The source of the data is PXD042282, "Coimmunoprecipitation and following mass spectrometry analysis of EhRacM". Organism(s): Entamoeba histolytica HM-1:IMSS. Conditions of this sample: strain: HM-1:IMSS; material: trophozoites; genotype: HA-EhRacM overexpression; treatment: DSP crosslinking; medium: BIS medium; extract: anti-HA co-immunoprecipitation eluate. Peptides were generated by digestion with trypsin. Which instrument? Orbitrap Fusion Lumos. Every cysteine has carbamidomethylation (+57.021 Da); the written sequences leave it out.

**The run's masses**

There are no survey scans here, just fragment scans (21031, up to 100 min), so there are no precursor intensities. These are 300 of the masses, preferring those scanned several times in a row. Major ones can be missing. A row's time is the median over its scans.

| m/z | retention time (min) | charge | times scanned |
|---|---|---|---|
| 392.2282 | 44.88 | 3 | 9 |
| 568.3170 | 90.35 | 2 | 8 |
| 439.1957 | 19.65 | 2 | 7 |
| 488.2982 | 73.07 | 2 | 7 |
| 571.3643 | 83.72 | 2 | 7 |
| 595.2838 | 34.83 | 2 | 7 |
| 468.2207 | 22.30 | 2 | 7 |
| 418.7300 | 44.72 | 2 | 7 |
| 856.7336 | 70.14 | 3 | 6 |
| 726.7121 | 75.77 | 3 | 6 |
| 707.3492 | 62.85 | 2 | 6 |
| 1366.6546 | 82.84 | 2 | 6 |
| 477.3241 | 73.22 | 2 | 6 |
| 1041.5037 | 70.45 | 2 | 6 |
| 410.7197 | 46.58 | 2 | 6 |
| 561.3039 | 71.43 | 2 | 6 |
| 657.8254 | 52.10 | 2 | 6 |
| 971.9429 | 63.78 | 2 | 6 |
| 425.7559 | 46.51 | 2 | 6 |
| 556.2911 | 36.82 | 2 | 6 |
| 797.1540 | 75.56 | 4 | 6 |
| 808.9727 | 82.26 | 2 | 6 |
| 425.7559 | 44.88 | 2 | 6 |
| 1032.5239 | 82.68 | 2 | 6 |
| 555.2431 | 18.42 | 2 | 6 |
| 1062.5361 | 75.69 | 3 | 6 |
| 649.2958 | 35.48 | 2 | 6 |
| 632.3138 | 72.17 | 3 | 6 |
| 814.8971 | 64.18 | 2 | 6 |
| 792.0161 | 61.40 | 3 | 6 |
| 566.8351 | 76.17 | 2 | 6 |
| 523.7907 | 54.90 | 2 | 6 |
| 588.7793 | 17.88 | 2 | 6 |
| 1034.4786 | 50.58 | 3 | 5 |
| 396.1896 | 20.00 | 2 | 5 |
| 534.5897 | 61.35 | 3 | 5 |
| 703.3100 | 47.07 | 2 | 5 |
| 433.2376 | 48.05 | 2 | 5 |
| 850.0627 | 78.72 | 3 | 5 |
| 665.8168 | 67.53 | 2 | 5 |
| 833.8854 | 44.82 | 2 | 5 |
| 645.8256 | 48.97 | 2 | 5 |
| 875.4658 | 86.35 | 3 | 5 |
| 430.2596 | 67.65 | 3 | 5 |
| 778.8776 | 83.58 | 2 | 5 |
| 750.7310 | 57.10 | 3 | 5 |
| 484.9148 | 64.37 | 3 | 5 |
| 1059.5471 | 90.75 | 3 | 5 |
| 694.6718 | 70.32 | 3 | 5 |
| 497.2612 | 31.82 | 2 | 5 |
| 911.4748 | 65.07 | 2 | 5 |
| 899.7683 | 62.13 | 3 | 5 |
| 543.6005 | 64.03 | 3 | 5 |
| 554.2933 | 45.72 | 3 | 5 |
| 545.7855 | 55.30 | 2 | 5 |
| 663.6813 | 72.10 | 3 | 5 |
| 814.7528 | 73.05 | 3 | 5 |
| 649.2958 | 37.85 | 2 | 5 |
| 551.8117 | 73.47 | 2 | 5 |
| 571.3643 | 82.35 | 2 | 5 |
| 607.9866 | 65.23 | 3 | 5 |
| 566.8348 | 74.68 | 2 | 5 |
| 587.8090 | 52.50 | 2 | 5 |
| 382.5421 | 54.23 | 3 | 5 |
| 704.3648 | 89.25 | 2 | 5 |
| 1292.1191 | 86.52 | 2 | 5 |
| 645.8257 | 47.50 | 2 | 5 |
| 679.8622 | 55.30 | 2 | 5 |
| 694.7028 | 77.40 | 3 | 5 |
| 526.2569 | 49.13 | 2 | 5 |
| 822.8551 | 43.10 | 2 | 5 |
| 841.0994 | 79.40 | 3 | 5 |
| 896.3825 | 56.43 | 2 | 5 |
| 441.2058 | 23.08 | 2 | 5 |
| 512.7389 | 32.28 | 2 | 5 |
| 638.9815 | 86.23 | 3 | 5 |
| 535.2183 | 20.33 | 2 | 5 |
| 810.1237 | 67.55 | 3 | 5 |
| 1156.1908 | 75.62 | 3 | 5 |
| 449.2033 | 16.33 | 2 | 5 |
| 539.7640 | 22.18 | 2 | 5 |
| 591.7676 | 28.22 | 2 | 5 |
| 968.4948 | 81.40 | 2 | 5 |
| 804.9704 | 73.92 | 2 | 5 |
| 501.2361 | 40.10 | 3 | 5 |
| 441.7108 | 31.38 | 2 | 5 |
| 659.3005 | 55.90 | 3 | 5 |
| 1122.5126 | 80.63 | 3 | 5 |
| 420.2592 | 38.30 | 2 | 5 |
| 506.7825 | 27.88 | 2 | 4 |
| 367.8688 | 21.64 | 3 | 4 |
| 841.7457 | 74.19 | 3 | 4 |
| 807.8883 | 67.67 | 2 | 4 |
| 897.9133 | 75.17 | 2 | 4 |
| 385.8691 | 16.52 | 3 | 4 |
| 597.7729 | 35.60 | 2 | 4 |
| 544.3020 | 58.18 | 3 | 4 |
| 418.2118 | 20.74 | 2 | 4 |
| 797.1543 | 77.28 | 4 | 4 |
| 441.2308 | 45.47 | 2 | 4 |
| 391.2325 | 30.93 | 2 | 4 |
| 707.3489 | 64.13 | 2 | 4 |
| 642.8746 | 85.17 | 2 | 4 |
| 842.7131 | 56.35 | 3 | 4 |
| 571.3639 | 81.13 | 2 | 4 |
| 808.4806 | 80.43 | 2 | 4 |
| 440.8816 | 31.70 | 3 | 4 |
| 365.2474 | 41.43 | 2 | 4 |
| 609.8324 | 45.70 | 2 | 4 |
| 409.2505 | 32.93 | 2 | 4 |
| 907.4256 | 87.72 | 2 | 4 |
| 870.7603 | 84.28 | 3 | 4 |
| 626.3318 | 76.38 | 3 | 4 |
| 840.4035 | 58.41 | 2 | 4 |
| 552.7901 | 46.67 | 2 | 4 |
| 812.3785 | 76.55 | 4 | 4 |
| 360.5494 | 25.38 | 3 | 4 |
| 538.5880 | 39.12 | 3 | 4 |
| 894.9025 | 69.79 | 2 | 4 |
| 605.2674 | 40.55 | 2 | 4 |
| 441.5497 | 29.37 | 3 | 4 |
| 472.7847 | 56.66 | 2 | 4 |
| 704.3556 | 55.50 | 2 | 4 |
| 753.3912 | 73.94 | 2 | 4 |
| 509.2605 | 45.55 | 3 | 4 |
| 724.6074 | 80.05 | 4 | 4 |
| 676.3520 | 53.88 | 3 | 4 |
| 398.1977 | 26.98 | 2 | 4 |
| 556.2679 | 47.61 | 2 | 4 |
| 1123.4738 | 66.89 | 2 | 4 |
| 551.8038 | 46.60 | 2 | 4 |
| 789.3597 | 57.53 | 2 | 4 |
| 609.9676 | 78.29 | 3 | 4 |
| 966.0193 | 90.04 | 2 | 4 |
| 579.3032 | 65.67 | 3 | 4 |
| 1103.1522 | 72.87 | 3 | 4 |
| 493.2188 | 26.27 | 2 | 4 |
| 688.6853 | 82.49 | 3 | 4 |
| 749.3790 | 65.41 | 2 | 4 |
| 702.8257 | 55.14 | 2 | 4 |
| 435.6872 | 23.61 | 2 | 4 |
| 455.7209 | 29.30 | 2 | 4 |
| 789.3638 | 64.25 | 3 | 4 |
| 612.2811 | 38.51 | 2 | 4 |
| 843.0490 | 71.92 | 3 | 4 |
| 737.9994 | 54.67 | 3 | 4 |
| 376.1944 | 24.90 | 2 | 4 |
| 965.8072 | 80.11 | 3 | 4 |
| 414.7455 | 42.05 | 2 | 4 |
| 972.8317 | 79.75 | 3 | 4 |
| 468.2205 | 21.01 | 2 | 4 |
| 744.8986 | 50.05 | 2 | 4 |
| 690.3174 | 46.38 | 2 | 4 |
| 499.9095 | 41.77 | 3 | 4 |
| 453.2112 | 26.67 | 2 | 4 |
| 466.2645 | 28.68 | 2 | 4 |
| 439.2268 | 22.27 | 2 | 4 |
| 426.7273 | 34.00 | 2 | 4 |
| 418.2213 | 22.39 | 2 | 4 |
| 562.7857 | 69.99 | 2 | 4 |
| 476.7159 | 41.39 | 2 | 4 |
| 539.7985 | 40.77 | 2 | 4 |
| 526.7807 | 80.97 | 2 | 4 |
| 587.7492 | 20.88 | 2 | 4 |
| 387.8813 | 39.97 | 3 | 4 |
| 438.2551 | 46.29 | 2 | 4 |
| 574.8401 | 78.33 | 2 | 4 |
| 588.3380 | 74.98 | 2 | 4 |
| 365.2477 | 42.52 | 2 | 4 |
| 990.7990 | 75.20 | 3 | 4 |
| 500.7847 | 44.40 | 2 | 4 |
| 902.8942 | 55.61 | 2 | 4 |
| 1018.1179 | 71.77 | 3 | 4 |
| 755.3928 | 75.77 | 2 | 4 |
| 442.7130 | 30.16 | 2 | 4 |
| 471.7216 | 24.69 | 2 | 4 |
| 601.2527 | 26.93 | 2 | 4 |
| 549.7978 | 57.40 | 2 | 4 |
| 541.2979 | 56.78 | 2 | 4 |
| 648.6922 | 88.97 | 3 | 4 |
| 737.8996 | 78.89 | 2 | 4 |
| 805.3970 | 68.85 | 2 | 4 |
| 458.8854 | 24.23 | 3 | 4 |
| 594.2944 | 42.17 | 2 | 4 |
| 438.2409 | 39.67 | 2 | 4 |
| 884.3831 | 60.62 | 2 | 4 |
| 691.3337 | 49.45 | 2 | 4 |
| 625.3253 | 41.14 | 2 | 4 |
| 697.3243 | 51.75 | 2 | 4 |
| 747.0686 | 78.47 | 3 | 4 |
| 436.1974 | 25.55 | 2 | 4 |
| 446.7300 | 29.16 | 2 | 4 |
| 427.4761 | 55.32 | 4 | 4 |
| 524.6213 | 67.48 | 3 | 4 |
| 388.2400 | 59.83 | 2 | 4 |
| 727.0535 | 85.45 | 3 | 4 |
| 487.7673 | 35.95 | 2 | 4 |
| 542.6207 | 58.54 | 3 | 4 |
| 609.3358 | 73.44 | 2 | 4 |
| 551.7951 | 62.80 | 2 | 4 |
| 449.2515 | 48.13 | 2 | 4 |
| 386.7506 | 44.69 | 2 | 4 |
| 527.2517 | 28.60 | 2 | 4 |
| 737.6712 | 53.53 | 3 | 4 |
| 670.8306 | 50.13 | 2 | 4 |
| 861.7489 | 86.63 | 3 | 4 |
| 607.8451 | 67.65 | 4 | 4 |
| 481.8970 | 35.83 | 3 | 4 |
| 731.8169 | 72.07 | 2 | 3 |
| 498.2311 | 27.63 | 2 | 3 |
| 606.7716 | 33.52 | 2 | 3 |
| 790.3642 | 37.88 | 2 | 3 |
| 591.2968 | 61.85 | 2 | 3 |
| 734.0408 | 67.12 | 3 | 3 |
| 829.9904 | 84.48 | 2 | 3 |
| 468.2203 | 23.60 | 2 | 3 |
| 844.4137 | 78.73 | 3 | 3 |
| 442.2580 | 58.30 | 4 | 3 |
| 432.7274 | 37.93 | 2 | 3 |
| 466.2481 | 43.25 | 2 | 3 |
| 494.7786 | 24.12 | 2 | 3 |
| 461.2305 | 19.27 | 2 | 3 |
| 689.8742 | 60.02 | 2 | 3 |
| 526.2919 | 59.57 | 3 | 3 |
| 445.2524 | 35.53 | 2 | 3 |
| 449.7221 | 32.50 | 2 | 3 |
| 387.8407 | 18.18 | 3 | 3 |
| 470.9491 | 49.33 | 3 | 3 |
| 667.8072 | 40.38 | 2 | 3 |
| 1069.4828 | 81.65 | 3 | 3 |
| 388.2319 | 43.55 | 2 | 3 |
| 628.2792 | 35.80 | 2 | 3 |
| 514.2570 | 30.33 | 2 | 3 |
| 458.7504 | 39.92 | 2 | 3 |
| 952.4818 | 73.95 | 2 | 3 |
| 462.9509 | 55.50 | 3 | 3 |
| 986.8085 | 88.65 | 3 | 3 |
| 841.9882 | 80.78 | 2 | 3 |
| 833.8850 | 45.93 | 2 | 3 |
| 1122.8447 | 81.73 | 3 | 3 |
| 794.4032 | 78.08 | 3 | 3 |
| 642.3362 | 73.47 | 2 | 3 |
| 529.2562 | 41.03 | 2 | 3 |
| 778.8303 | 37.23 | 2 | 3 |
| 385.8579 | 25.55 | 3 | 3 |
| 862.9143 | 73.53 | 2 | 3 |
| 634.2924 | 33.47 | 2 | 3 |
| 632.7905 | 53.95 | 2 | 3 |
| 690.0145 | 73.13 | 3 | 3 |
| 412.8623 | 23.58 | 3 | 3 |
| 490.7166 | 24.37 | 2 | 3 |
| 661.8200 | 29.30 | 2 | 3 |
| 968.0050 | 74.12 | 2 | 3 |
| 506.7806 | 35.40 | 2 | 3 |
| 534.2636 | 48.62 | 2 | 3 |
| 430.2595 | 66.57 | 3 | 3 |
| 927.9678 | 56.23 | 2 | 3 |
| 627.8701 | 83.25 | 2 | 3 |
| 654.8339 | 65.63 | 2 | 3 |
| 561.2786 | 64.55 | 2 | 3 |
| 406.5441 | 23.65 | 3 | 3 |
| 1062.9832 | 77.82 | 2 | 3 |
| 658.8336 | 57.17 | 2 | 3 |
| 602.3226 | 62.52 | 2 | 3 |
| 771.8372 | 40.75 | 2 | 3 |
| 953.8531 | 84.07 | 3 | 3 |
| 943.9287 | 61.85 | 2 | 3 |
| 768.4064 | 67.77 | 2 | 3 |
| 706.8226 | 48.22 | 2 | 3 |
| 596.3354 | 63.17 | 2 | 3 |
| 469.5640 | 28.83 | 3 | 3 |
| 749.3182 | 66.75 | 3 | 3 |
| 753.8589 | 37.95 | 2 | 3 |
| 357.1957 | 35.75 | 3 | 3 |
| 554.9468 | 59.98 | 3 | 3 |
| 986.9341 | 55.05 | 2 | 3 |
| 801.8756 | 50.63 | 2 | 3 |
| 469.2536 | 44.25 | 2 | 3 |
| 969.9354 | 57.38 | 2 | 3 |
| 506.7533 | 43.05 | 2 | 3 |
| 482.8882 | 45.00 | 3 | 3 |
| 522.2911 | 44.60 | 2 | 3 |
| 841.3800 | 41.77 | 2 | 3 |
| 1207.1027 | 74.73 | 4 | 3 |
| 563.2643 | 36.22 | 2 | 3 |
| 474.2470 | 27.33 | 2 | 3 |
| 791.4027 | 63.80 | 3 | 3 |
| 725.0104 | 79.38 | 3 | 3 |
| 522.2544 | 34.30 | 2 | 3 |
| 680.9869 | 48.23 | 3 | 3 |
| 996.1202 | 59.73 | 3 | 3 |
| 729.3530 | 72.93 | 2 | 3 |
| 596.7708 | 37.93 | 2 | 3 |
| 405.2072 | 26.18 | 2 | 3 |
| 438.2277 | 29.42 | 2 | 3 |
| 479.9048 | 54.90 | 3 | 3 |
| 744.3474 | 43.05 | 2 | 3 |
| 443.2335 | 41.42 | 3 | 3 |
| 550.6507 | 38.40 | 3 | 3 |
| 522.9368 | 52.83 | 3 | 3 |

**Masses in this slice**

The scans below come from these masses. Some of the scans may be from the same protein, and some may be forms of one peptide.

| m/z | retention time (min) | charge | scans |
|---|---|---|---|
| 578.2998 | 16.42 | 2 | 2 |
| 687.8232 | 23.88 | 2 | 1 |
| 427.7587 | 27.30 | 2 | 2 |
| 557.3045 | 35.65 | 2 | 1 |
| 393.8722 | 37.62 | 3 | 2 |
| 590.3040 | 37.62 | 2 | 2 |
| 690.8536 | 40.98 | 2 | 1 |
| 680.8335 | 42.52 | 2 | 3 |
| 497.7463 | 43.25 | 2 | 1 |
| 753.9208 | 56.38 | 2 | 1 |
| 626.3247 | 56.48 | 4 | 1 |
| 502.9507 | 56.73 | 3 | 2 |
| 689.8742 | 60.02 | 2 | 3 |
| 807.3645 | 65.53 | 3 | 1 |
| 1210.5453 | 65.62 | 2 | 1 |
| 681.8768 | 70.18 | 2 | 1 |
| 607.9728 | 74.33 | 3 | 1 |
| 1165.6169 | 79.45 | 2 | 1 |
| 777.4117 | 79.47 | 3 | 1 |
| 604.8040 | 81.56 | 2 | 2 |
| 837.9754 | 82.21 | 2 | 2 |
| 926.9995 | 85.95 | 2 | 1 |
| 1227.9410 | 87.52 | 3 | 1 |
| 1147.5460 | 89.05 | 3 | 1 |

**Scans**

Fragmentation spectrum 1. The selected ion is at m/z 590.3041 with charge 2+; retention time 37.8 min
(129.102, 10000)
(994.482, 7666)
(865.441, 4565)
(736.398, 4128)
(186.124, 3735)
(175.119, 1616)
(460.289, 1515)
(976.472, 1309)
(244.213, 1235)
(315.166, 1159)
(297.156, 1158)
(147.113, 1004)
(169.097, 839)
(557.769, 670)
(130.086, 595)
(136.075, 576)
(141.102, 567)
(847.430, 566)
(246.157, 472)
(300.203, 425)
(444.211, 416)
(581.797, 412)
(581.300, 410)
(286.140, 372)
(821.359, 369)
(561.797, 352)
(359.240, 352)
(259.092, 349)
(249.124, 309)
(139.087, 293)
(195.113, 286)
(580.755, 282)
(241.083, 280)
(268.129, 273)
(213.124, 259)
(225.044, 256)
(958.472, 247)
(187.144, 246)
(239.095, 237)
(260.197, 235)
Assigned peaks:
- b2-NH3, 169.097
- y1, 175.119
- b2, 186.124
- int EE-H2O, 241.083
- y2, 246.157
- int EE, 259.092
- b3-H2O, 297.156
- b3, 315.166
- y3, 359.240
- b4, 444.211
- y4, 460.289
- y9++, 561.797
- p-H2O++, 581.300
- p-H2O++ M+1, 581.797
- y6, 736.398
- y7-H2O, 847.430
- y7, 865.441
- y8-H2O, 976.472
- y8, 994.482
Rank 1: GKEEFETIAR
P(correct): 0.99
From: NADP-dependent alcohol dehydrogenase 3 (ADH3, Q24857)

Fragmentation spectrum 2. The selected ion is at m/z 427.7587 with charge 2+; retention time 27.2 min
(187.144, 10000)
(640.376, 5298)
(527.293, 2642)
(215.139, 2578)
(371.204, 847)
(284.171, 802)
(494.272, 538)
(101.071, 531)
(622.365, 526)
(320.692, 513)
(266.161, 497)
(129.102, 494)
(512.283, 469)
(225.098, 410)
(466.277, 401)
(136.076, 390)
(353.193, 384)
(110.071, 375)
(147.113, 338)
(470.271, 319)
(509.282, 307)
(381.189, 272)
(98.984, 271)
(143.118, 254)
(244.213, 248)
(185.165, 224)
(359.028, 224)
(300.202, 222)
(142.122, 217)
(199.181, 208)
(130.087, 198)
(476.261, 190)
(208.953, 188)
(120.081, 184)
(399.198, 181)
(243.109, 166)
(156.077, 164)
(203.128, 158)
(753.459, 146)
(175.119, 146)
Assigned peaks:
- imm(H), 110.071
- y1-H2O, 129.102
- y1-NH3, 130.087
- y1, 147.113
- a2, 187.144
- b2, 215.139
- int SH, 225.098
- y2-H2O, 266.161
- y2, 284.171
- y6++, 320.692
- y3-H2O, 353.193
- y3, 371.204
- int GVSH, 381.189
- y4, 470.271
- y5-H2O, 509.282
- y5, 527.293
- y6-H2O, 622.365
- y6, 640.376
- y7, 753.459
Rank 1: TIIGVSHK
P(correct): 0.99
From: NADP-dependent alcohol dehydrogenase 3 (ADH3, Q24857)

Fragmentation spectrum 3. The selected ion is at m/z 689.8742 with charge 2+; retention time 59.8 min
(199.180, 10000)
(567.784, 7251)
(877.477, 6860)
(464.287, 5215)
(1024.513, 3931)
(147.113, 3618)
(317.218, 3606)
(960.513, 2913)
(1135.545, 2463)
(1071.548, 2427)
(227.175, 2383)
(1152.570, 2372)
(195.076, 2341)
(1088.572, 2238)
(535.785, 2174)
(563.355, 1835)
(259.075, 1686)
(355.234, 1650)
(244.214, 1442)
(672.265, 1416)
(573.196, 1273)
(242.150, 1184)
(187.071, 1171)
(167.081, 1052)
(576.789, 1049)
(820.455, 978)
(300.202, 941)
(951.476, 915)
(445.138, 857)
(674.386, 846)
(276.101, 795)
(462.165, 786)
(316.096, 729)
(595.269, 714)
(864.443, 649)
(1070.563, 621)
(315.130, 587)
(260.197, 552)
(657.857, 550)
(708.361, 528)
Assigned peaks:
- y1, 147.113
- int GE, 187.071
- a2, 199.180
- b2, 227.175
- int IQ, 242.150
- y2, 260.197
- int QM[Oxidation], 276.101
- int GEQ, 315.130
- y3, 317.218
- b3, 355.234
- int QM[Oxidation]GE, 462.165
- y4, 464.287
- y5, 563.355
- y10-H2O++, 567.784
- y10++, 576.789
- y6-NH3, 674.386
- y7, 820.455
- y8, 877.477
- y9-CH4SO, 960.513
- y9, 1024.513
- y10-CH4SO, 1088.572
- y10-NH3, 1135.545
- y10, 1152.570
Rank 1: LIQM[Oxidation]GEQVFGIK
P(correct): 0.99
From: NADP-dependent alcohol dehydrogenase 3 (ADH3, Q24857)

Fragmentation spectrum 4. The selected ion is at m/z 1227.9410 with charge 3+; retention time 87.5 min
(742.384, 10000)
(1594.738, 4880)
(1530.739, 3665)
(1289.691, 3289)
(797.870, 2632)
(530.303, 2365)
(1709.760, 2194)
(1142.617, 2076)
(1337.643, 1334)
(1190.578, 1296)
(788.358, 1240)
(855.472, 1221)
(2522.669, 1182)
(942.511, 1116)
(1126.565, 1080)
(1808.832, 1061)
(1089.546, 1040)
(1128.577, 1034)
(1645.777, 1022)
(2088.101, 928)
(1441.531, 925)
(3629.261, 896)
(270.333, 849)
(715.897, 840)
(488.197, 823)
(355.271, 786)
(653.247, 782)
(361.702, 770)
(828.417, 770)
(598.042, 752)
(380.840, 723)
Assigned peaks:
- b3, 355.271
- y4, 530.303
- int PCFTM[Oxidation], 653.247
- y6, 742.384
- y13++, 797.870
- b14-H2O++, 828.417
- y7, 855.472
- y8, 942.511
- y9, 1089.546
- b10, 1142.617
- y10, 1190.578
- b11, 1289.691
- y11, 1337.643
- y13-CH4SO, 1530.739
- y13, 1594.738
- y14, 1709.760
- y15, 1808.832
- b18, 2088.101
Rank 1: LKLPFNNESVFPTWSIVDPCFTM[Oxidation]SLPDNQIR
P(correct): 0.90
From: NADP-dependent alcohol dehydrogenase 3 (ADH3, Q24857)

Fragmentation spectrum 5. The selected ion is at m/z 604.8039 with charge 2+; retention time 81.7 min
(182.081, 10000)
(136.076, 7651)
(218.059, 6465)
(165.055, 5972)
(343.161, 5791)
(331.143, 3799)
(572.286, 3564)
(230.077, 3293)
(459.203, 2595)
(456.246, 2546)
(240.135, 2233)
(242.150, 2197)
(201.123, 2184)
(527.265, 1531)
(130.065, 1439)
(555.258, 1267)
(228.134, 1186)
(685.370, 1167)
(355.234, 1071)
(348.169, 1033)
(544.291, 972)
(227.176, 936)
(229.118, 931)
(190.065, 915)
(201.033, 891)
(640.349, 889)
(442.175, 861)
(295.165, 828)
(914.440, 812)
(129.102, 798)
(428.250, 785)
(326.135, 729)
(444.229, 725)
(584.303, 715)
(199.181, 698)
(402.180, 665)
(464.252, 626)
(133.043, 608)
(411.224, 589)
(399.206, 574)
Assigned peaks:
- imm(C(cam)), 133.043
- imm(Y), 136.076
- y1, 182.081
- a2, 190.065
- int IL-CO, 199.181
- int DI-CO, 201.123
- b2, 218.059
- int IL, 227.176
- int LN, 228.134
- int DI, 229.118
- int ND, 230.077
- int LQ, 242.150
- y2, 295.165
- b3, 331.143
- int LND, 343.161
- int LQI, 355.234
- int CLQ, 402.180
- b4-NH3, 442.175
- int ILND, 456.246
- b4, 459.203
- a5, 544.291
- b5-NH3, 555.258
- b5, 572.286
- b6, 685.370
- b8, 914.440
Rank 1: GCLQILNDIY
P(correct): 0.99
From: NADP-dependent alcohol dehydrogenase 3 (ADH3, Q24857)

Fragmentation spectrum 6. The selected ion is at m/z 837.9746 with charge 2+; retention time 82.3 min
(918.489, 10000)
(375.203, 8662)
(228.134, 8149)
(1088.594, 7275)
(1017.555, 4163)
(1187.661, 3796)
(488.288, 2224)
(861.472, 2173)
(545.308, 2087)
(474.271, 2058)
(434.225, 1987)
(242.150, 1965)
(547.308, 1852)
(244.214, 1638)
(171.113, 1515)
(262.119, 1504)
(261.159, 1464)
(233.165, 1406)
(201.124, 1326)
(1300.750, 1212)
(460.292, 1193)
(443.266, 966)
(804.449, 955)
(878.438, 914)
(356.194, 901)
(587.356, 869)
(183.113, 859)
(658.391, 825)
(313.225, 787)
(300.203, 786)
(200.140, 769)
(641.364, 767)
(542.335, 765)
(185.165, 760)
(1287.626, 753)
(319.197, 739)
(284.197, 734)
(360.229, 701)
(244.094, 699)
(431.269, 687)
Assigned peaks:
- int VA, 171.113
- int SI-H2O, 183.113
- a2, 200.140
- int SI, 201.124
- b2, 228.134
- int FL-CO, 233.165
- int FL, 261.159
- int NF, 262.119
- int LVA, 284.197
- y3, 319.197
- int FLV, 360.229
- b3, 375.203
- int FLVA, 431.269
- y4, 434.225
- a4, 460.292
- int NFLV, 474.271
- b4, 488.288
- y5, 547.308
- b5, 587.356
- b6-NH3, 641.364
- b6, 658.391
- y8, 804.449
- y9, 861.472
- y10, 918.489
- y11, 1017.555
- y12, 1088.594
- y13, 1187.661
- y14, 1300.750
Rank 1: INFLVAVGGGSIIDATK
P(correct): 0.99
From: NADP-dependent alcohol dehydrogenase 3 (ADH3, Q24857)

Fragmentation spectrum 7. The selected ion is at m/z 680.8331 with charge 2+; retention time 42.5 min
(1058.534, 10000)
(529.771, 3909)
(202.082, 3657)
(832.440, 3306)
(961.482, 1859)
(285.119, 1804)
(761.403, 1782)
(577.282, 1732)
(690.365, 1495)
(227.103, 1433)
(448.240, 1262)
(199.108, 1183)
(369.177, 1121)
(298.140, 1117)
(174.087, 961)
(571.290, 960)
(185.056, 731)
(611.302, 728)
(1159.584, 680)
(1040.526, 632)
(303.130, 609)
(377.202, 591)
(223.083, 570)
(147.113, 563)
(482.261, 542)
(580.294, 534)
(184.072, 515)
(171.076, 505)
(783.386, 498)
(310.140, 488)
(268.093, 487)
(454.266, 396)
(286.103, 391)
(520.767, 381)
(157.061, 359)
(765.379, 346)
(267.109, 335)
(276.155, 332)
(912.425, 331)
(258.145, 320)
Assigned peaks:
- y1, 147.113
- a2, 174.087
- b2-H2O, 184.072
- b2-NH3, 185.056
- int TP, 199.108
- b2, 202.082
- int PE, 227.103
- y2-H2O, 258.145
- y2, 276.155
- b3-H2O, 285.119
- b3-NH3, 286.103
- int PEA, 298.140
- b3, 303.130
- int PEAA, 369.177
- y3, 377.202
- y4, 448.240
- int PEAAI, 482.261
- y10-H2O++, 520.767
- y10++, 529.771
- y11-H2O++, 571.290
- y5, 577.282
- y11++, 580.294
- int PEAAIE, 611.302
- y6, 690.365
- y7, 761.403
- y8, 832.440
- y9, 961.482
- y10-H2O, 1040.526
- y10, 1058.534
- y11, 1159.584
Rank 1: NSTPEAAIEATEK
P(correct): 0.99
From: NADP-dependent alcohol dehydrogenase 3 (ADH3, Q24857)

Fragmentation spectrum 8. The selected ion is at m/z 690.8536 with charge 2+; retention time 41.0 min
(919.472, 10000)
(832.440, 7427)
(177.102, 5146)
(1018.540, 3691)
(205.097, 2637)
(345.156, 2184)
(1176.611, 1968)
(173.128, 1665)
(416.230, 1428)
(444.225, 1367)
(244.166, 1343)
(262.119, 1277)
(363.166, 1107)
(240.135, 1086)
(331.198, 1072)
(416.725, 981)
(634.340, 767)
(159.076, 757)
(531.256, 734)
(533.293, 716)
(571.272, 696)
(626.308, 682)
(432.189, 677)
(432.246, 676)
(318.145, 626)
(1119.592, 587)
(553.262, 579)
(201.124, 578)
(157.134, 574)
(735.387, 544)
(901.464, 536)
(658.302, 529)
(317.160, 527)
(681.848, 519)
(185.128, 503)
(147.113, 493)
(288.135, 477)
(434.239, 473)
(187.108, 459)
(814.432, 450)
Assigned peaks:
- y1, 147.113
- int GT, 159.076
- int TV-CO, 173.128
- a2, 177.102
- int VS, 187.108
- int TV, 201.124
- b2, 205.097
- y2, 244.166
- b3, 262.119
- y3, 331.198
- b4-H2O, 345.156
- b4, 363.166
- y8++, 416.725
- y4, 432.246
- b5-H2O, 444.225
- b6-H2O, 531.256
- y5, 533.293
- y6, 634.340
- p-H2O++, 681.848
- y7, 735.387
- y8-H2O, 814.432
- y8, 832.440
- y9-H2O, 901.464
- y9, 919.472
- y10, 1018.540
- y11, 1119.592
- y12, 1176.611
Rank 1: GFGTVSPTTTTSPK
P(correct): 0.99
From: Translocon-associated protein subunit alpha (EHI_083600, C4M944)

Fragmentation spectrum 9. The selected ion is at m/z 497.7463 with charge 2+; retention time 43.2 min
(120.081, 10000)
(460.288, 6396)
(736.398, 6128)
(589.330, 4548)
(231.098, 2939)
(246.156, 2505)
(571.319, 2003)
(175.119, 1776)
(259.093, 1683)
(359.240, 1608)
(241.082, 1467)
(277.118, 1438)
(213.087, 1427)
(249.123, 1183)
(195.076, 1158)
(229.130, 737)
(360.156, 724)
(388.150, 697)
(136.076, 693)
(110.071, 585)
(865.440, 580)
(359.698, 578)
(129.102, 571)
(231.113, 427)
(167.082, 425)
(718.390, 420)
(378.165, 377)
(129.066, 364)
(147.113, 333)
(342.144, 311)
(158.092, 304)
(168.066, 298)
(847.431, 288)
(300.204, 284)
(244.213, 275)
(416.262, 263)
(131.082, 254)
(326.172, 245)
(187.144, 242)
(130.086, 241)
Compared with scan 1, the neutral mass is about 185.12 Da lighter. Recurring here: that scan's y1, y2, y3, y4, y6 and y7. Moved by the same mass: that scan's b4 to 259.093 (b2 here).
Assigned peaks:
- imm(F), 120.081
- y1-NH3, 158.092
- y1, 175.119
- y2-NH3, 229.130
- a2, 231.098
- b2-H2O, 241.082
- y2, 246.156
- int EF-CO, 249.123
- b2, 259.093
- int EF, 277.118
- y3, 359.240
- y6-H2O++, 359.698
- a3, 378.165
- b3-H2O, 388.150
- y4, 460.288
- y5-H2O, 571.319
- y5, 589.330
- y6-H2O, 718.390
- y6, 736.398
- y7-H2O, 847.431
- y7, 865.440
Rank 1: EEFETIAR
P(correct): 0.99
From: NADP-dependent alcohol dehydrogenase 3 (ADH3, Q24857)

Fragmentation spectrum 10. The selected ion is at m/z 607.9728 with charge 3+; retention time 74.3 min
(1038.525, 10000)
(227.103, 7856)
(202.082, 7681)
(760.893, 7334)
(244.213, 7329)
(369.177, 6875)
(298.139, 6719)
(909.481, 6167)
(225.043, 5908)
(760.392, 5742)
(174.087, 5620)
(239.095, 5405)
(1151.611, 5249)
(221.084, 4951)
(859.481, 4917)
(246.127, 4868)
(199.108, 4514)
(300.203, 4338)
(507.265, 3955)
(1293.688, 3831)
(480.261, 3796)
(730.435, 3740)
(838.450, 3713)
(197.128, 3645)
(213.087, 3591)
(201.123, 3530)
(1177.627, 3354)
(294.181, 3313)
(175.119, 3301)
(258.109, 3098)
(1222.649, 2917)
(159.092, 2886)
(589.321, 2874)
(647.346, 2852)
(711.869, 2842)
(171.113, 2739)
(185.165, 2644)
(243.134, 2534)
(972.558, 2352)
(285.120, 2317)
Compared with scan 7, this peptide measures about 461.24 Da heavier. Shared peaks include scan 7's b2. Moved by the same mass: scan 7's y3 to 838.450 (y6 here), y4 to 909.481 (y7 here), y5 to 1038.525 (y8 here), y6 to 1151.611 (y9 here), y7 to 1222.649 (y10 here).
Assigned peaks:
- imm(W), 159.092
- a2, 174.087
- b2, 202.082
- b3-H2O, 285.120
- y2, 294.181
- int PEA, 298.139
- int PEAA, 369.177
- y3, 480.261
- y13+++, 507.265
- y11++, 647.346
- y12++, 711.869
- y13++, 760.392
- y13++ M+1, 760.893
- y6, 838.450
- y7, 909.481
- y8, 1038.525
- y9, 1151.611
- y10, 1222.649
- y11, 1293.688
Rank 1: NSTPEAAIEATEKWFK
P(correct): 0.99
From: NADP-dependent alcohol dehydrogenase 3 (ADH3, Q24857)

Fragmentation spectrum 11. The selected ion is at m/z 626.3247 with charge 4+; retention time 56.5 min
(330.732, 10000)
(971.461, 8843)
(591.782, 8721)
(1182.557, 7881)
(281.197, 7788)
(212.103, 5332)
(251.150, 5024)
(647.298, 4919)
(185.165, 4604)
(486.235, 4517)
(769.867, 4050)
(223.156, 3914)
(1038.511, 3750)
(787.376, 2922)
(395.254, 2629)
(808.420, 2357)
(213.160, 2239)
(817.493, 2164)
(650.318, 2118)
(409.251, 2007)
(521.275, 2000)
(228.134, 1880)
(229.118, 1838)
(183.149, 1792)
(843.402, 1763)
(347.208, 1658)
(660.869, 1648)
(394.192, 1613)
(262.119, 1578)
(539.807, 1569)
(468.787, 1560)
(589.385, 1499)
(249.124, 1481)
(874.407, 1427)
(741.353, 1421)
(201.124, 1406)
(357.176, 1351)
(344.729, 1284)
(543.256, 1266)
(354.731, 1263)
Assigned peaks:
- int IV-CO, 185.165
- int VE-CO, 201.124
- int PN, 212.103
- int IV, 213.160
- a2, 223.156
- int GGI, 228.134
- int VE, 229.118
- b2, 251.150
- int FGG, 262.119
- b6++, 344.729
- int GGIE, 357.176
- y6++, 394.192
- b7++, 409.251
- y8++, 486.235
- y4, 521.275
- b10++, 539.807
- y9++, 543.256
- b5, 589.385
- y10++, 591.782
- y11-H2O++, 647.298
- y5, 650.318
- b12++, 660.869
- y13++, 741.353
- y14++, 769.867
- y6, 787.376
- b7, 817.493
- y15++, 843.402
- y7, 874.407
- y8, 971.461
- y10, 1182.557
Rank 1: HIKPIVEFGGIEPNPSHETCIK
P(correct): 0.99
From: NADP-dependent alcohol dehydrogenase 3 (ADH3, Q24857)

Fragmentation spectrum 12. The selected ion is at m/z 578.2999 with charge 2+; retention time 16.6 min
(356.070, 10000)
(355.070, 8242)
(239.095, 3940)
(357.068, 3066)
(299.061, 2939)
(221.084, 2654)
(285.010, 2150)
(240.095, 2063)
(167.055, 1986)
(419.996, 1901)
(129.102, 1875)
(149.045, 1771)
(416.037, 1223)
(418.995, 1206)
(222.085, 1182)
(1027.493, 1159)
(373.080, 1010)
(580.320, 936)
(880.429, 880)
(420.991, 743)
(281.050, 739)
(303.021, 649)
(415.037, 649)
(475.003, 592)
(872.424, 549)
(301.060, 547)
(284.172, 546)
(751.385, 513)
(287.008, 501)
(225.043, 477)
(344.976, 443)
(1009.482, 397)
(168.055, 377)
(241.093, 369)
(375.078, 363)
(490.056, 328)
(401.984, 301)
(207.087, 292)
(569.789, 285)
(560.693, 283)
Assigned peaks:
- y1-H2O, 129.102
- y2, 284.172
- p-NH3++, 569.789
- y6, 580.320
- y8, 751.385
- b9, 872.424
- y9, 880.429
- b10, 1009.482
- y10, 1027.493
Rank 1: KFEGNPAGAHK
P(correct): 0.90
From: NADP-dependent alcohol dehydrogenase 3 (ADH3, Q24857)

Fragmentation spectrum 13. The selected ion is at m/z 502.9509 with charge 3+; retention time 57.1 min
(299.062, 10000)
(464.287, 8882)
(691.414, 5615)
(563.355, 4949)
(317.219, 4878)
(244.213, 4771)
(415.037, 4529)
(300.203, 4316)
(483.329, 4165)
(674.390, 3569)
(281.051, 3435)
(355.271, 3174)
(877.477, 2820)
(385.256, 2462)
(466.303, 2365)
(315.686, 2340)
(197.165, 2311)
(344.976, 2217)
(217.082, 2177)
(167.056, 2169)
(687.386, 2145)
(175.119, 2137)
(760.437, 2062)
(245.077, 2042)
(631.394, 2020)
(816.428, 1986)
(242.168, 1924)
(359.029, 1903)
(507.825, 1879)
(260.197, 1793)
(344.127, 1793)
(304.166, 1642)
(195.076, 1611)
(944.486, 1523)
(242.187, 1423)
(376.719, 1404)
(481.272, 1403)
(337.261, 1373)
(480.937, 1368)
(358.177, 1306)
Compared with scan 3, this peptide measures about 128.10 Da heavier. Shared peaks include scan 3's y2, y3, y4, y5 and y8. Moved by the same mass: that scan's b2 to 355.271 (b3 here), b3 to 483.329 (b4 here).
Assigned peaks:
- b4++, 242.168
- b2, 242.187
- y2, 260.197
- int VFG, 304.166
- b5++, 315.686
- y3, 317.219
- b3-H2O, 337.261
- b3, 355.271
- y4, 464.287
- b4-NH3, 466.303
- b4, 483.329
- y5, 563.355
- y6-NH3, 674.390
- b6, 687.386
- y6, 691.414
- b7, 816.428
- y8, 877.477
- b8, 944.486
Rank 1: KLIQM[Oxidation]GEQVFGIK
P(correct): 0.99
From: NADP-dependent alcohol dehydrogenase 3 (ADH3, Q24857)

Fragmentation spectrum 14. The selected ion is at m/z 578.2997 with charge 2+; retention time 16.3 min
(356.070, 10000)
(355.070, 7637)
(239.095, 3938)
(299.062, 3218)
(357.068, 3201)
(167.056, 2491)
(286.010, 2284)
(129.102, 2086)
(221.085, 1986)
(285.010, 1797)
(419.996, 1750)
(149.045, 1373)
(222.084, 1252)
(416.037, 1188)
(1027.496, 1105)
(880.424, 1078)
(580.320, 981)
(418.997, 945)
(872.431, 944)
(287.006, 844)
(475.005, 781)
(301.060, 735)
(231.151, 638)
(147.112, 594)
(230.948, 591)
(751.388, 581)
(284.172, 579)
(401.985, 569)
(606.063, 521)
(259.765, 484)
Same precursor as scan 12 and at about the same time. The peaks in common include scan 12's b9, y2, y6, y8, y9 and y10.
Assigned peaks:
- y1-H2O, 129.102
- y1, 147.112
- y2, 284.172
- y6, 580.320
- y8, 751.388
- b9, 872.431
- y9, 880.424
- y10, 1027.496
Rank 1: KFEGNPAGAHK
P(correct): 0.90
From: NADP-dependent alcohol dehydrogenase 3 (ADH3, Q24857)

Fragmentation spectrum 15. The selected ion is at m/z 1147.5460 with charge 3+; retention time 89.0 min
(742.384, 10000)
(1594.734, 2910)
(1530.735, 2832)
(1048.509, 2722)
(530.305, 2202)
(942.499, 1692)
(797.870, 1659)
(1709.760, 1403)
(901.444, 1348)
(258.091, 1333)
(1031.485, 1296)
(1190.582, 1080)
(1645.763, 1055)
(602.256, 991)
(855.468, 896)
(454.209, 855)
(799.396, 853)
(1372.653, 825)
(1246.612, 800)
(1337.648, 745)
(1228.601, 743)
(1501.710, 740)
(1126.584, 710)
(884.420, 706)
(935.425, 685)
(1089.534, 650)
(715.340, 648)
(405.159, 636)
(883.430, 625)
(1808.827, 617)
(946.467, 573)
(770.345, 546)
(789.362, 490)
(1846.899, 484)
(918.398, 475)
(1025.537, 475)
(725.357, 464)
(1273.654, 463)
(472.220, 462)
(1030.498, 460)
Compared with scan 4, the neutral mass is about 241.18 Da lighter. Shared peaks include that scan's y8, y9, y10, y11, y13, y13++, y14 and y15. Shifted by that mass: scan 4's b10 to 901.444 (b8 here), b11 to 1048.509 (b9 here), b18 to 1846.899 (b16 here).
Assigned peaks:
- int PC, 258.091
- int PCF, 405.159
- int PTWS, 472.220
- y4, 530.305
- int PFNNE, 602.256
- b6, 715.340
- y6-NH3, 725.357
- y6, 742.384
- y13-NH3++, 789.362
- y13++, 797.870
- y7, 855.468
- b8-H2O, 883.430
- b8-NH3, 884.420
- b8, 901.444
- y8, 942.499
- y9-CH4SO, 1025.537
- b9-H2O, 1030.498
- b9-NH3, 1031.485
- b9, 1048.509
- y9, 1089.534
- y10-CH4SO, 1126.584
- y10, 1190.582
- b11-H2O, 1228.601
- b11, 1246.612
- y11-CH4SO, 1273.654
- y11, 1337.648
- b13-H2O, 1501.710
- y13-CH4SO, 1530.735
- y13, 1594.734
- y14-CH4SO, 1645.763
- y14, 1709.760
- y15, 1808.827
- b16, 1846.899
Rank 1: LPFNNESVFPTWSIVDPCFTM[Oxidation]SLPDNQIR
P(correct): 0.99
From: NADP-dependent alcohol dehydrogenase 3 (ADH3, Q24857)

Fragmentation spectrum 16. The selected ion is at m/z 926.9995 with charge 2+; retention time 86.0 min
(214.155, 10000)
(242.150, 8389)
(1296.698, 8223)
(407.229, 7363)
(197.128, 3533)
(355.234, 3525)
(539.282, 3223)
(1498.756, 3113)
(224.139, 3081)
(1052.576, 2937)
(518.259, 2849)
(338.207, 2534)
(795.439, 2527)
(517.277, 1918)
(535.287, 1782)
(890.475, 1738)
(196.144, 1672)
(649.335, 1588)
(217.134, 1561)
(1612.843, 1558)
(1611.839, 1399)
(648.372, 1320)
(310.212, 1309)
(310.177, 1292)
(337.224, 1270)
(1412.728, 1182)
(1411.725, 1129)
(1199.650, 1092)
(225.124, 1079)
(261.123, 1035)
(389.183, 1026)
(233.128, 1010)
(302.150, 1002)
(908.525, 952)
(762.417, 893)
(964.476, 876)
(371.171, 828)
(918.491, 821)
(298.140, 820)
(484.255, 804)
Assigned peaks:
- a2, 214.155
- b2-H2O, 224.139
- b2-NH3, 225.124
- int PY-CO, 233.128
- b2, 242.150
- int PY, 261.123
- int PFG, 302.150
- y2, 310.177
- b3-H2O, 337.224
- b3-NH3, 338.207
- b3, 355.234
- int QPY, 389.183
- y3, 407.229
- y4-H2O, 517.277
- y4-NH3, 518.259
- y4, 535.287
- b5-H2O, 539.282
- y5, 648.372
- int PFGSIF, 649.335
- y6, 795.439
- y7, 908.525
- p-NH3++, 918.491
- y9, 1052.576
- y10, 1199.650
- y11, 1296.698
- y12, 1411.725
- y12 M+1, 1412.728
- y13, 1498.756
- y14, 1611.839
- y14 M+1, 1612.843
Rank 1: QLISDPFGSIFIQPYK
P(correct): 0.99
From: Translocon-associated protein subunit alpha (EHI_083600, C4M944)

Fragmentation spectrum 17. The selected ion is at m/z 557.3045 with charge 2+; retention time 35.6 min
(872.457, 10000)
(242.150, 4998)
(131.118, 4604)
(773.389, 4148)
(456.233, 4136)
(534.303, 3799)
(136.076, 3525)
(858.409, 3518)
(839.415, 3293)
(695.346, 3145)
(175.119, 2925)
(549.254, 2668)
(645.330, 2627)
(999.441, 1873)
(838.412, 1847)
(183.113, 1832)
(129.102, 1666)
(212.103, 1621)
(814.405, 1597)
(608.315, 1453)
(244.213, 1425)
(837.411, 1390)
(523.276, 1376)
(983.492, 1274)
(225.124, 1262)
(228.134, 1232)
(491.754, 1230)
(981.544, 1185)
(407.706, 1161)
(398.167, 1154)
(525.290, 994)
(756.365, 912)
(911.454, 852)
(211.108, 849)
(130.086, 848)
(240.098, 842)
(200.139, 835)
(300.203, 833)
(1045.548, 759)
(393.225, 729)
Assigned peaks:
- y1, 175.119
- b2-NH3, 225.124
- b2, 242.150
- y8-H2O++, 491.754
- y5, 645.330
- y6-NH3, 756.365
- y6, 773.389
- y7, 872.457
- y8-NH3, 983.492
Rank 1: IQVQNENLR
P(correct): 0.99
From: Uncharacterized protein (EHI_081630, C4M684)
Probably co-isolated: QEYSSQFAR (2+), giving y3 393.225, y5 608.315, y6 695.346, y7 858.409

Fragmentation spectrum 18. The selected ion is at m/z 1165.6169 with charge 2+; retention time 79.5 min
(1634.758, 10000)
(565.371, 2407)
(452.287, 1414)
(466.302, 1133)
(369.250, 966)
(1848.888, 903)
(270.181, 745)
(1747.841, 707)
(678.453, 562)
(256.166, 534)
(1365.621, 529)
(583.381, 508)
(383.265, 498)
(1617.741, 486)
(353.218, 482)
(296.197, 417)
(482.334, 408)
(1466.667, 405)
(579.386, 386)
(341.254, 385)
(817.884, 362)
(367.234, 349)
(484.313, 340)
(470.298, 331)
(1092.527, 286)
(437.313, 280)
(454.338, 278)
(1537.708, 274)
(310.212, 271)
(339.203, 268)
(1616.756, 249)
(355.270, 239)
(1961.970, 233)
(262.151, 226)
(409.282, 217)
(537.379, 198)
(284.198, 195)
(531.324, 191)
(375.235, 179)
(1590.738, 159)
Assigned peaks:
- int GVV, 256.166
- y2, 262.151
- b3, 270.181
- a4, 341.254
- b4, 369.250
- y3, 375.235
- a5, 454.338
- b5, 482.334
- y5, 531.324
- b6-H2O, 565.371
- b6, 583.381
- b7-H2O, 678.453
- y15++, 817.884
- y9, 1092.527
- y12, 1365.621
- y13, 1466.667
- y14, 1537.708
- y15-H2O, 1616.756
- y15-NH3, 1617.741
- y15, 1634.758
- y16, 1747.841
- y17, 1848.888
- y18, 1961.970
Rank 1: IGVVLTIPATGSETNCWGVISR
P(correct): 0.99
From: NADP-dependent alcohol dehydrogenase 3 (ADH3, Q24857)

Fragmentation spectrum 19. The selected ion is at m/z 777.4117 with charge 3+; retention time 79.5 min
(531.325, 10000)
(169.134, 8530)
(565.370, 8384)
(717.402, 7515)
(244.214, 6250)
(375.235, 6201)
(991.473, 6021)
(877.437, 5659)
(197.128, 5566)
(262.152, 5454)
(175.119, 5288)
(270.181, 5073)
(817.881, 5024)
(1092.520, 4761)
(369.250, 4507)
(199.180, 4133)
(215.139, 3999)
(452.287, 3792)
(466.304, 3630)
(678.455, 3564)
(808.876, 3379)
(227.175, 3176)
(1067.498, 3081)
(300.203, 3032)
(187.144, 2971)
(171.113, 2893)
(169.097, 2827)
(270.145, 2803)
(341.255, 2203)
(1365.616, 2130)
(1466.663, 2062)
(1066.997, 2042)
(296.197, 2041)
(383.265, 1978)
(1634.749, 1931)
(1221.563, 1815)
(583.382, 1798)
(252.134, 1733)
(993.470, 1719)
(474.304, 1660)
The same neutral mass as scan 18, at another charge and at about the same time. Recurring here: that scan's y2, y3, y5, y9, y12, y13, y15 and y15++.
Assigned peaks:
- int PA, 169.097
- b2, 171.113
- y1, 175.119
- int LT-CO, 187.144
- int LT-H2O, 197.128
- int LT, 215.139
- int PAT-H2O, 252.134
- y2, 262.152
- int PAT, 270.145
- b3, 270.181
- a4, 341.255
- b4, 369.250
- y3, 375.235
- y4, 474.304
- y5, 531.325
- b6-H2O, 565.370
- b6, 583.382
- b7-H2O, 678.455
- y6, 717.402
- y15-H2O++, 808.876
- y15++, 817.881
- y7, 877.437
- y8, 991.473
- y9, 1092.520
- y10, 1221.563
- y12, 1365.616
- y13, 1466.663
- y15, 1634.749
Rank 1: IGVVLTIPATGSETNCWGVISR
P(correct): 0.99
From: NADP-dependent alcohol dehydrogenase 3 (ADH3, Q24857)

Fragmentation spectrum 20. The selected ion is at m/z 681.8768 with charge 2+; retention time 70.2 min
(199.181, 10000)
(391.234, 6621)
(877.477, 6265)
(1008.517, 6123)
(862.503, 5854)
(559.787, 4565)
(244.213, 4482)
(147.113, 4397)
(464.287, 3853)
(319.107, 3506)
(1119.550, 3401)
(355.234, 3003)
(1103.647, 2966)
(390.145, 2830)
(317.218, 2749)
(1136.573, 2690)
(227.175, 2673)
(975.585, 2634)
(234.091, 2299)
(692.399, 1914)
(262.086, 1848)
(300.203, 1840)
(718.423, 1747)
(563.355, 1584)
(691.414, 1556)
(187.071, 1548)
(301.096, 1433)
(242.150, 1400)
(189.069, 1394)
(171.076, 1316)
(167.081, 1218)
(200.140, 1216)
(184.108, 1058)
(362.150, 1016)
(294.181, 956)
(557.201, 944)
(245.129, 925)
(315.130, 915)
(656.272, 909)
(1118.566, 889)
Relative to scan 3, the neutral mass is about 15.99 Da lighter. The peaks in common include scan 3's b2, b3, y1, y3, y4, y5 and y8. Shifted by that mass: scan 3's y9 to 1008.517, y10 to 1136.573.
Assigned peaks:
- y1, 147.113
- int GE, 187.071
- int MG, 189.069
- a2, 199.181
- b2, 227.175
- int IQ, 242.150
- int GEQ, 315.130
- y3, 317.218
- b3, 355.234
- y4, 464.287
- y10-H2O++, 559.787
- y5, 563.355
- y6, 691.414
- y8, 877.477
- y9, 1008.517
- y10-H2O, 1118.566
- y10-NH3, 1119.550
- y10, 1136.573
Rank 1: LIQMGEQVFGIK
P(correct): 0.99
From: NADP-dependent alcohol dehydrogenase 3 (ADH3, Q24857)
Probably co-isolated: CTGAIGITSLPFK (2+), giving b2 262.086, y2 294.181, b3 319.107, b4 390.145, y3 391.234, y6 692.399, y8 862.503, y9 975.585, y11 1103.647

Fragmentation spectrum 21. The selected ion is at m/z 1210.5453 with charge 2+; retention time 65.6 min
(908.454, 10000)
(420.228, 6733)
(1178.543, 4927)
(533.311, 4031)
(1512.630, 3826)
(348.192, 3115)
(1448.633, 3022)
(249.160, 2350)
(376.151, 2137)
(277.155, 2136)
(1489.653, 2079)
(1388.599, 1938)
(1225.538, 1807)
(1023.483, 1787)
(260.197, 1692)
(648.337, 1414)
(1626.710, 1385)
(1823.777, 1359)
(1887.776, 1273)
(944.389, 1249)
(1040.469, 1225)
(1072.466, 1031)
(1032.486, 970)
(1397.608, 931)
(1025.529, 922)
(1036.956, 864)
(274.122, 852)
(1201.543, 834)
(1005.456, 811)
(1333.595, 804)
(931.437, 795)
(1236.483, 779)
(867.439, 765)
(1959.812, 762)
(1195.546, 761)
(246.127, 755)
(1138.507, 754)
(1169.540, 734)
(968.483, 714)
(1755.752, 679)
Assigned peaks:
- int IC-CO, 246.127
- a2, 249.160
- y2, 260.197
- int IC, 274.122
- b2, 277.155
- b3, 348.192
- int DPY, 376.151
- y3, 420.228
- y4, 533.311
- y5, 648.337
- b8-CH4SO, 867.439
- y7, 908.454
- b8, 931.437
- b16++, 944.389
- b9-CH4SO, 968.483
- y8, 1023.483
- b9, 1032.486
- y17++, 1036.956
- y18-CH4SO++, 1040.469
- y18++, 1072.466
- y9, 1138.507
- p-CH4SO++, 1178.543
- b10, 1195.546
- p-H2O++, 1201.543
- y10, 1225.538
- y11, 1388.599
- b12, 1397.608
- b13-CH4SO, 1448.633
- y12, 1489.653
- b13, 1512.630
- y13, 1626.710
- y14, 1755.752
- b16-CH4SO, 1823.777
- b16, 1887.776
- y16, 1959.812
Rank 1: YIALGM[Oxidation]EHTYSDDPYDICLK
P(correct): 0.99
From: NADP-dependent alcohol dehydrogenase 3 (ADH3, Q24857)

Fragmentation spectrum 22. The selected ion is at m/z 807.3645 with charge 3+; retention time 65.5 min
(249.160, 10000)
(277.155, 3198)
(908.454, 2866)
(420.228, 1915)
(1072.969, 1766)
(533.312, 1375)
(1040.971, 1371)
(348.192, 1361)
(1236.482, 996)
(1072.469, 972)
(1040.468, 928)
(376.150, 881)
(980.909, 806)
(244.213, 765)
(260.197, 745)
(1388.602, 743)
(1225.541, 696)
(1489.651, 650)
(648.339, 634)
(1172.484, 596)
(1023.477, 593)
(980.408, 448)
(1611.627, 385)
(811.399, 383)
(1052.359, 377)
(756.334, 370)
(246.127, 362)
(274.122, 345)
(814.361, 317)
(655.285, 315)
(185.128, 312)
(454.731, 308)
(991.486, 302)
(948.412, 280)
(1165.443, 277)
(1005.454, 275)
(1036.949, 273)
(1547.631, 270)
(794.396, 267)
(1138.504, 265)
The same neutral mass as scan 21, at another charge and at about the same time. The peaks in common include that scan's y7, y8, y9, y10, y11, y12, y17++ and y18++.
Assigned peaks:
- int IA, 185.128
- int IC-CO, 246.127
- a2, 249.160
- y2, 260.197
- int IC, 274.122
- b2, 277.155
- b3, 348.192
- int DPY, 376.150
- y3, 420.228
- y7++, 454.731
- y4, 533.312
- y5, 648.339
- y6, 811.399
- y7, 908.454
- y16-CH4SO++, 948.412
- y16++, 980.408
- y16++ M+1, 980.909
- y8, 1023.477
- y17++, 1036.949
- y18-CH4SO++, 1040.468
- y18-CH4SO++ M+1, 1040.971
- y18++, 1072.469
- y18++ M+1, 1072.969
- y9, 1138.504
- y10, 1225.541
- y11, 1388.602
- y12, 1489.651
Rank 1: YIALGM[Oxidation]EHTYSDDPYDICLK
P(correct): 0.99
From: NADP-dependent alcohol dehydrogenase 3 (ADH3, Q24857)

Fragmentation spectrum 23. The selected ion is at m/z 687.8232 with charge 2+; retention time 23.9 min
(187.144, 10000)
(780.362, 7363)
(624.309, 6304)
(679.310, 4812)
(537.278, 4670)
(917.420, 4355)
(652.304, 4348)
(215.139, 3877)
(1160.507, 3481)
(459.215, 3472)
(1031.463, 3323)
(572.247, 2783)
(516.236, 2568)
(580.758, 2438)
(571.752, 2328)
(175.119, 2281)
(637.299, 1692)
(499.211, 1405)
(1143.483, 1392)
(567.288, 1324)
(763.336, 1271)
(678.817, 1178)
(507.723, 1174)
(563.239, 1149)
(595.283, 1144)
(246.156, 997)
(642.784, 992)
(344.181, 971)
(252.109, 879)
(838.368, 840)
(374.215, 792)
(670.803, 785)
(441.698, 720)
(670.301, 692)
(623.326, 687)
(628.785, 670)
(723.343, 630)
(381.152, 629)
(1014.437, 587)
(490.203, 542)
Assigned peaks:
- y1, 175.119
- a2, 187.144
- b2, 215.139
- y2, 246.156
- int NH, 252.109
- b3, 344.181
- y3, 374.215
- int ENH, 381.152
- y7++, 459.215
- y8-NH3++, 507.723
- y8++, 516.236
- y4, 537.278
- a5, 567.288
- y9-H2O++, 571.752
- y9-NH3++, 572.247
- y9++, 580.758
- b5, 595.283
- y10-NH3++, 628.785
- y10++, 637.299
- y5, 652.304
- p-H2O++, 678.817
- p-NH3++, 679.310
- b6, 723.343
- y6-NH3, 763.336
- y6, 780.362
- b7, 838.368
- y7, 917.420
- y8-NH3, 1014.437
- y8, 1031.463
- y9-NH3, 1143.483
- y9, 1160.507
Rank 1: TLENHQDYQAR
P(correct): 0.99
From: NADP-dependent alcohol dehydrogenase 3 (ADH3, Q24857)

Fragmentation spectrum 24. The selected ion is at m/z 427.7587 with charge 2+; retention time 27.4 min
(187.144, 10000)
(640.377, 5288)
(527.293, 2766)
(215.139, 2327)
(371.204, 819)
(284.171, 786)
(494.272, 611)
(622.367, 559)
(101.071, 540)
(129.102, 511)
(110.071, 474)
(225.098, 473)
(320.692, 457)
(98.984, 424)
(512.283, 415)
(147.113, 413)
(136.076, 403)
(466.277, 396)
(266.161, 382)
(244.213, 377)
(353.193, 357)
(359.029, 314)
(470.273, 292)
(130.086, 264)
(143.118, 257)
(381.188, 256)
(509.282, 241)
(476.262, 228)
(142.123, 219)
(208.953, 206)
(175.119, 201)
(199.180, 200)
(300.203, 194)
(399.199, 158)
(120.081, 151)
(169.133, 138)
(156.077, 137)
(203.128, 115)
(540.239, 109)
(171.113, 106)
Same precursor as scan 2 and at about the same time. The peaks in common include scan 2's b2, y1, y2, y3, y4, y5, y6 and y6++.
Assigned peaks:
- imm(H), 110.071
- y1-H2O, 129.102
- y1-NH3, 130.086
- int IG-CO, 143.118
- y1, 147.113
- int IG, 171.113
- a2, 187.144
- b2, 215.139
- int SH, 225.098
- y2-H2O, 266.161
- y2, 284.171
- y6++, 320.692
- y3-H2O, 353.193
- y3, 371.204
- int GVSH, 381.188
- y4, 470.273
- y5-H2O, 509.282
- y5, 527.293
- y6-H2O, 622.367
- y6, 640.377
Rank 1: TIIGVSHK
P(correct): 0.99
From: NADP-dependent alcohol dehydrogenase 3 (ADH3, Q24857)

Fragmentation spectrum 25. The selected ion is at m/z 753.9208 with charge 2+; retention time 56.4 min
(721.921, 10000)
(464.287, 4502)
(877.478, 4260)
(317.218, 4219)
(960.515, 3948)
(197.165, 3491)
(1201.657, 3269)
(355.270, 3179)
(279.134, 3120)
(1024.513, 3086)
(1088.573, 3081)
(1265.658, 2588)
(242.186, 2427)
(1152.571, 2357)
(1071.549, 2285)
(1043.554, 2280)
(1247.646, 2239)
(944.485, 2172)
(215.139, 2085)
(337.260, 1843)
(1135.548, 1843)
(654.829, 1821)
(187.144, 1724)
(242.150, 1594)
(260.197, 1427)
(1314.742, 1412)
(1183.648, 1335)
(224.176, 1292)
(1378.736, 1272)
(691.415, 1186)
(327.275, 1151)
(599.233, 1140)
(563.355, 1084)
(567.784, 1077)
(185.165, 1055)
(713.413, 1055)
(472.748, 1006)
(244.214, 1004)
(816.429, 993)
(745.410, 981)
Same neutral mass as scan 13, at another charge. The peaks in common include scan 13's b7, b8, y2, y3, y4, y5, y6 and y8.
Assigned peaks:
- b2-H2O, 224.176
- int IQ, 242.150
- b2, 242.186
- y2, 260.197
- y3, 317.218
- a3, 327.275
- b3-H2O, 337.260
- b3, 355.270
- y4, 464.287
- b8++, 472.748
- y5, 563.355
- y10-H2O++, 567.784
- y6, 691.415
- p-CH4SO++, 721.921
- p-NH3++, 745.410
- b7, 816.429
- y8, 877.478
- b8, 944.485
- y9-CH4SO, 960.515
- y9, 1024.513
- b9, 1043.554
- y10-CH4SO, 1088.573
- y10-NH3, 1135.548
- y10, 1152.571
- b11-CH4SO, 1183.648
- y11-CH4SO, 1201.657
- b11, 1247.646
- y11, 1265.658
- y12-CH4SO, 1314.742
- y12, 1378.736
Rank 1: KLIQM[Oxidation]GEQVFGIK
P(correct): 0.99
From: NADP-dependent alcohol dehydrogenase 3 (ADH3, Q24857)

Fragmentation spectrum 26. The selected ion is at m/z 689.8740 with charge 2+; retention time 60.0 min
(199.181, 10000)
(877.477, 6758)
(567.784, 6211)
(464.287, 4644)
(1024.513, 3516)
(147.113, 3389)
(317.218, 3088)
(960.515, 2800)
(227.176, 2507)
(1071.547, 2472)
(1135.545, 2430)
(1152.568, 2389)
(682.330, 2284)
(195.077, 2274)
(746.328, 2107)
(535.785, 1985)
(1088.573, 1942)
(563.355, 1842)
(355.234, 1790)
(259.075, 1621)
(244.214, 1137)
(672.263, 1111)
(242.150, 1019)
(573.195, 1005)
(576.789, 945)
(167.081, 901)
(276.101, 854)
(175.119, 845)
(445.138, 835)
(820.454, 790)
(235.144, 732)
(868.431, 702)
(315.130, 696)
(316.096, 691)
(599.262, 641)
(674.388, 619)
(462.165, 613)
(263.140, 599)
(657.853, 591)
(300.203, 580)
Same precursor as scan 3 and at about the same time. Shared peaks include scan 3's y3, y4, y5, y7, y8, y9, y10 and y10++.
Assigned peaks:
- y1, 147.113
- a2, 199.181
- b2, 227.176
- int IQ, 242.150
- int QM[Oxidation], 276.101
- int GEQ, 315.130
- y3, 317.218
- b3, 355.234
- int QM[Oxidation]GE, 462.165
- y4, 464.287
- y5, 563.355
- y10-H2O++, 567.784
- y10++, 576.789
- y6-NH3, 674.388
- y7, 820.454
- y8, 877.477
- y9-CH4SO, 960.515
- y9, 1024.513
- y10-CH4SO, 1088.573
- y10-NH3, 1135.545
- y10, 1152.568
Rank 1: LIQM[Oxidation]GEQVFGIK
P(correct): 0.99
From: NADP-dependent alcohol dehydrogenase 3 (ADH3, Q24857)

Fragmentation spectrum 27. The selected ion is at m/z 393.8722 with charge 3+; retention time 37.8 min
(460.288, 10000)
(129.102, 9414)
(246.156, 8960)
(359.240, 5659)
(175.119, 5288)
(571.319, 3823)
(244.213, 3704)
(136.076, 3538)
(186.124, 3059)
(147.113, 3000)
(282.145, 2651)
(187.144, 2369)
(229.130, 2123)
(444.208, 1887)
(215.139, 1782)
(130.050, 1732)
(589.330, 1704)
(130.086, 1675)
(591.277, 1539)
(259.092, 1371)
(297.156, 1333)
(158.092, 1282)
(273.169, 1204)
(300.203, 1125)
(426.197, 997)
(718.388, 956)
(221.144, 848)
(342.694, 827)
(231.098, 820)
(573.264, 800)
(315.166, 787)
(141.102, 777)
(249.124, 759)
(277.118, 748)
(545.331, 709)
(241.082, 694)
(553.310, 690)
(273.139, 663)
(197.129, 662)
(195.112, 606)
The same neutral mass as scan 1, at another charge and at about the same time. The peaks in common include scan 1's b2, b3, b4, y1, y2, y3 and y4.
Assigned peaks:
- y1-NH3, 158.092
- y1, 175.119
- b2, 186.124
- int TI-CO, 187.144
- int TI-H2O, 197.129
- int TI, 215.139
- y2-NH3, 229.130
- int ET, 231.098
- int EE-H2O, 241.082
- y2, 246.156
- int EF-CO, 249.124
- int EE, 259.092
- int EF, 277.118
- b3-H2O, 297.156
- b3, 315.166
- y3, 359.240
- b4-H2O, 426.197
- b4, 444.208
- y4, 460.288
- y5-H2O, 571.319
- b5-H2O, 573.264
- y5, 589.330
- b5, 591.277
- y6-H2O, 718.388
Rank 1: GKEEFETIAR
P(correct): 0.99
From: NADP-dependent alcohol dehydrogenase 3 (ADH3, Q24857)

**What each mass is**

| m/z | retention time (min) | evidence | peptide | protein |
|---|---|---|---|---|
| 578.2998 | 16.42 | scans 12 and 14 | KFEGNPAGAHK | ADH3 |
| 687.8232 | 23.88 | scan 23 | TLENHQDYQAR | ADH3 |
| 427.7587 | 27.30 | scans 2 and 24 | TIIGVSHK | ADH3 |
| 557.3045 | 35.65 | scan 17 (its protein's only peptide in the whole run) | IQVQNENLR | Uncharacterized protein (C4M684) (rests on one peptide) |
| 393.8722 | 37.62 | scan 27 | GKEEFETIAR | ADH3 |
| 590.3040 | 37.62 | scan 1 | GKEEFETIAR | ADH3 |
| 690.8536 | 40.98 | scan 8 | GFGTVSPTTTTSPK | Translocon-associated protein subunit alpha (C4M944) |
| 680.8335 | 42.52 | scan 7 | NSTPEAAIEATEK | ADH3 |
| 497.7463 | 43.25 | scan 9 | EEFETIAR | ADH3 |
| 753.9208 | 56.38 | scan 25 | KLIQM[Oxidation]GEQVFGIK | ADH3 |
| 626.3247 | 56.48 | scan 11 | HIKPIVEFGGIEPNPSHETCIK | ADH3 |
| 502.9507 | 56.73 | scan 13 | KLIQM[Oxidation]GEQVFGIK | ADH3 |
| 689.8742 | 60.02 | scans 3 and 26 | LIQM[Oxidation]GEQVFGIK | ADH3 |
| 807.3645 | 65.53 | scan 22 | YIALGM[Oxidation]EHTYSDDPYDICLK | ADH3 |
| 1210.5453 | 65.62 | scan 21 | YIALGM[Oxidation]EHTYSDDPYDICLK | ADH3 |
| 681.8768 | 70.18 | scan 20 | LIQMGEQVFGIK | ADH3 |
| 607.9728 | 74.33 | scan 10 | NSTPEAAIEATEKWFK | ADH3 |
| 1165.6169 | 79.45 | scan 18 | IGVVLTIPATGSETNCWGVISR | ADH3 |
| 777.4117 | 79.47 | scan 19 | IGVVLTIPATGSETNCWGVISR | ADH3 |
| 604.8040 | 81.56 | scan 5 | GCLQILNDIY | ADH3 |
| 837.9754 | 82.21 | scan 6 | INFLVAVGGGSIIDATK | ADH3 |
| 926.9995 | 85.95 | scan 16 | QLISDPFGSIFIQPYK | Translocon-associated protein subunit alpha (C4M944) |
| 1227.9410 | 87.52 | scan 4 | LKLPFNNESVFPTWSIVDPCFTM[Oxidation]SLPDNQIR | ADH3 |
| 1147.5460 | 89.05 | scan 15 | LPFNNESVFPTWSIVDPCFTM[Oxidation]SLPDNQIR | ADH3 |

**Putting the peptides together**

- Scans 1, 2, 3, 4, 5, 6, 7, 9, 10, 11, 12, 13, 14, 15, 18, 19, 20, 21, 22, 23, 24, 25, 26 and 27: 16 peptides of NADP-dependent alcohol dehydrogenase 3 (ADH3, Q24857). These scans cover residues 57-78, 88-124, 137-158, 163-193, 227-245, 307-335, 349-369 and 375-384 of its 384 residues.
- Scans 8 and 16: 2 peptides of Translocon-associated protein subunit alpha (EHI_083600, C4M944). These scans cover residues 128-143 and 185-198 of its 212 residues.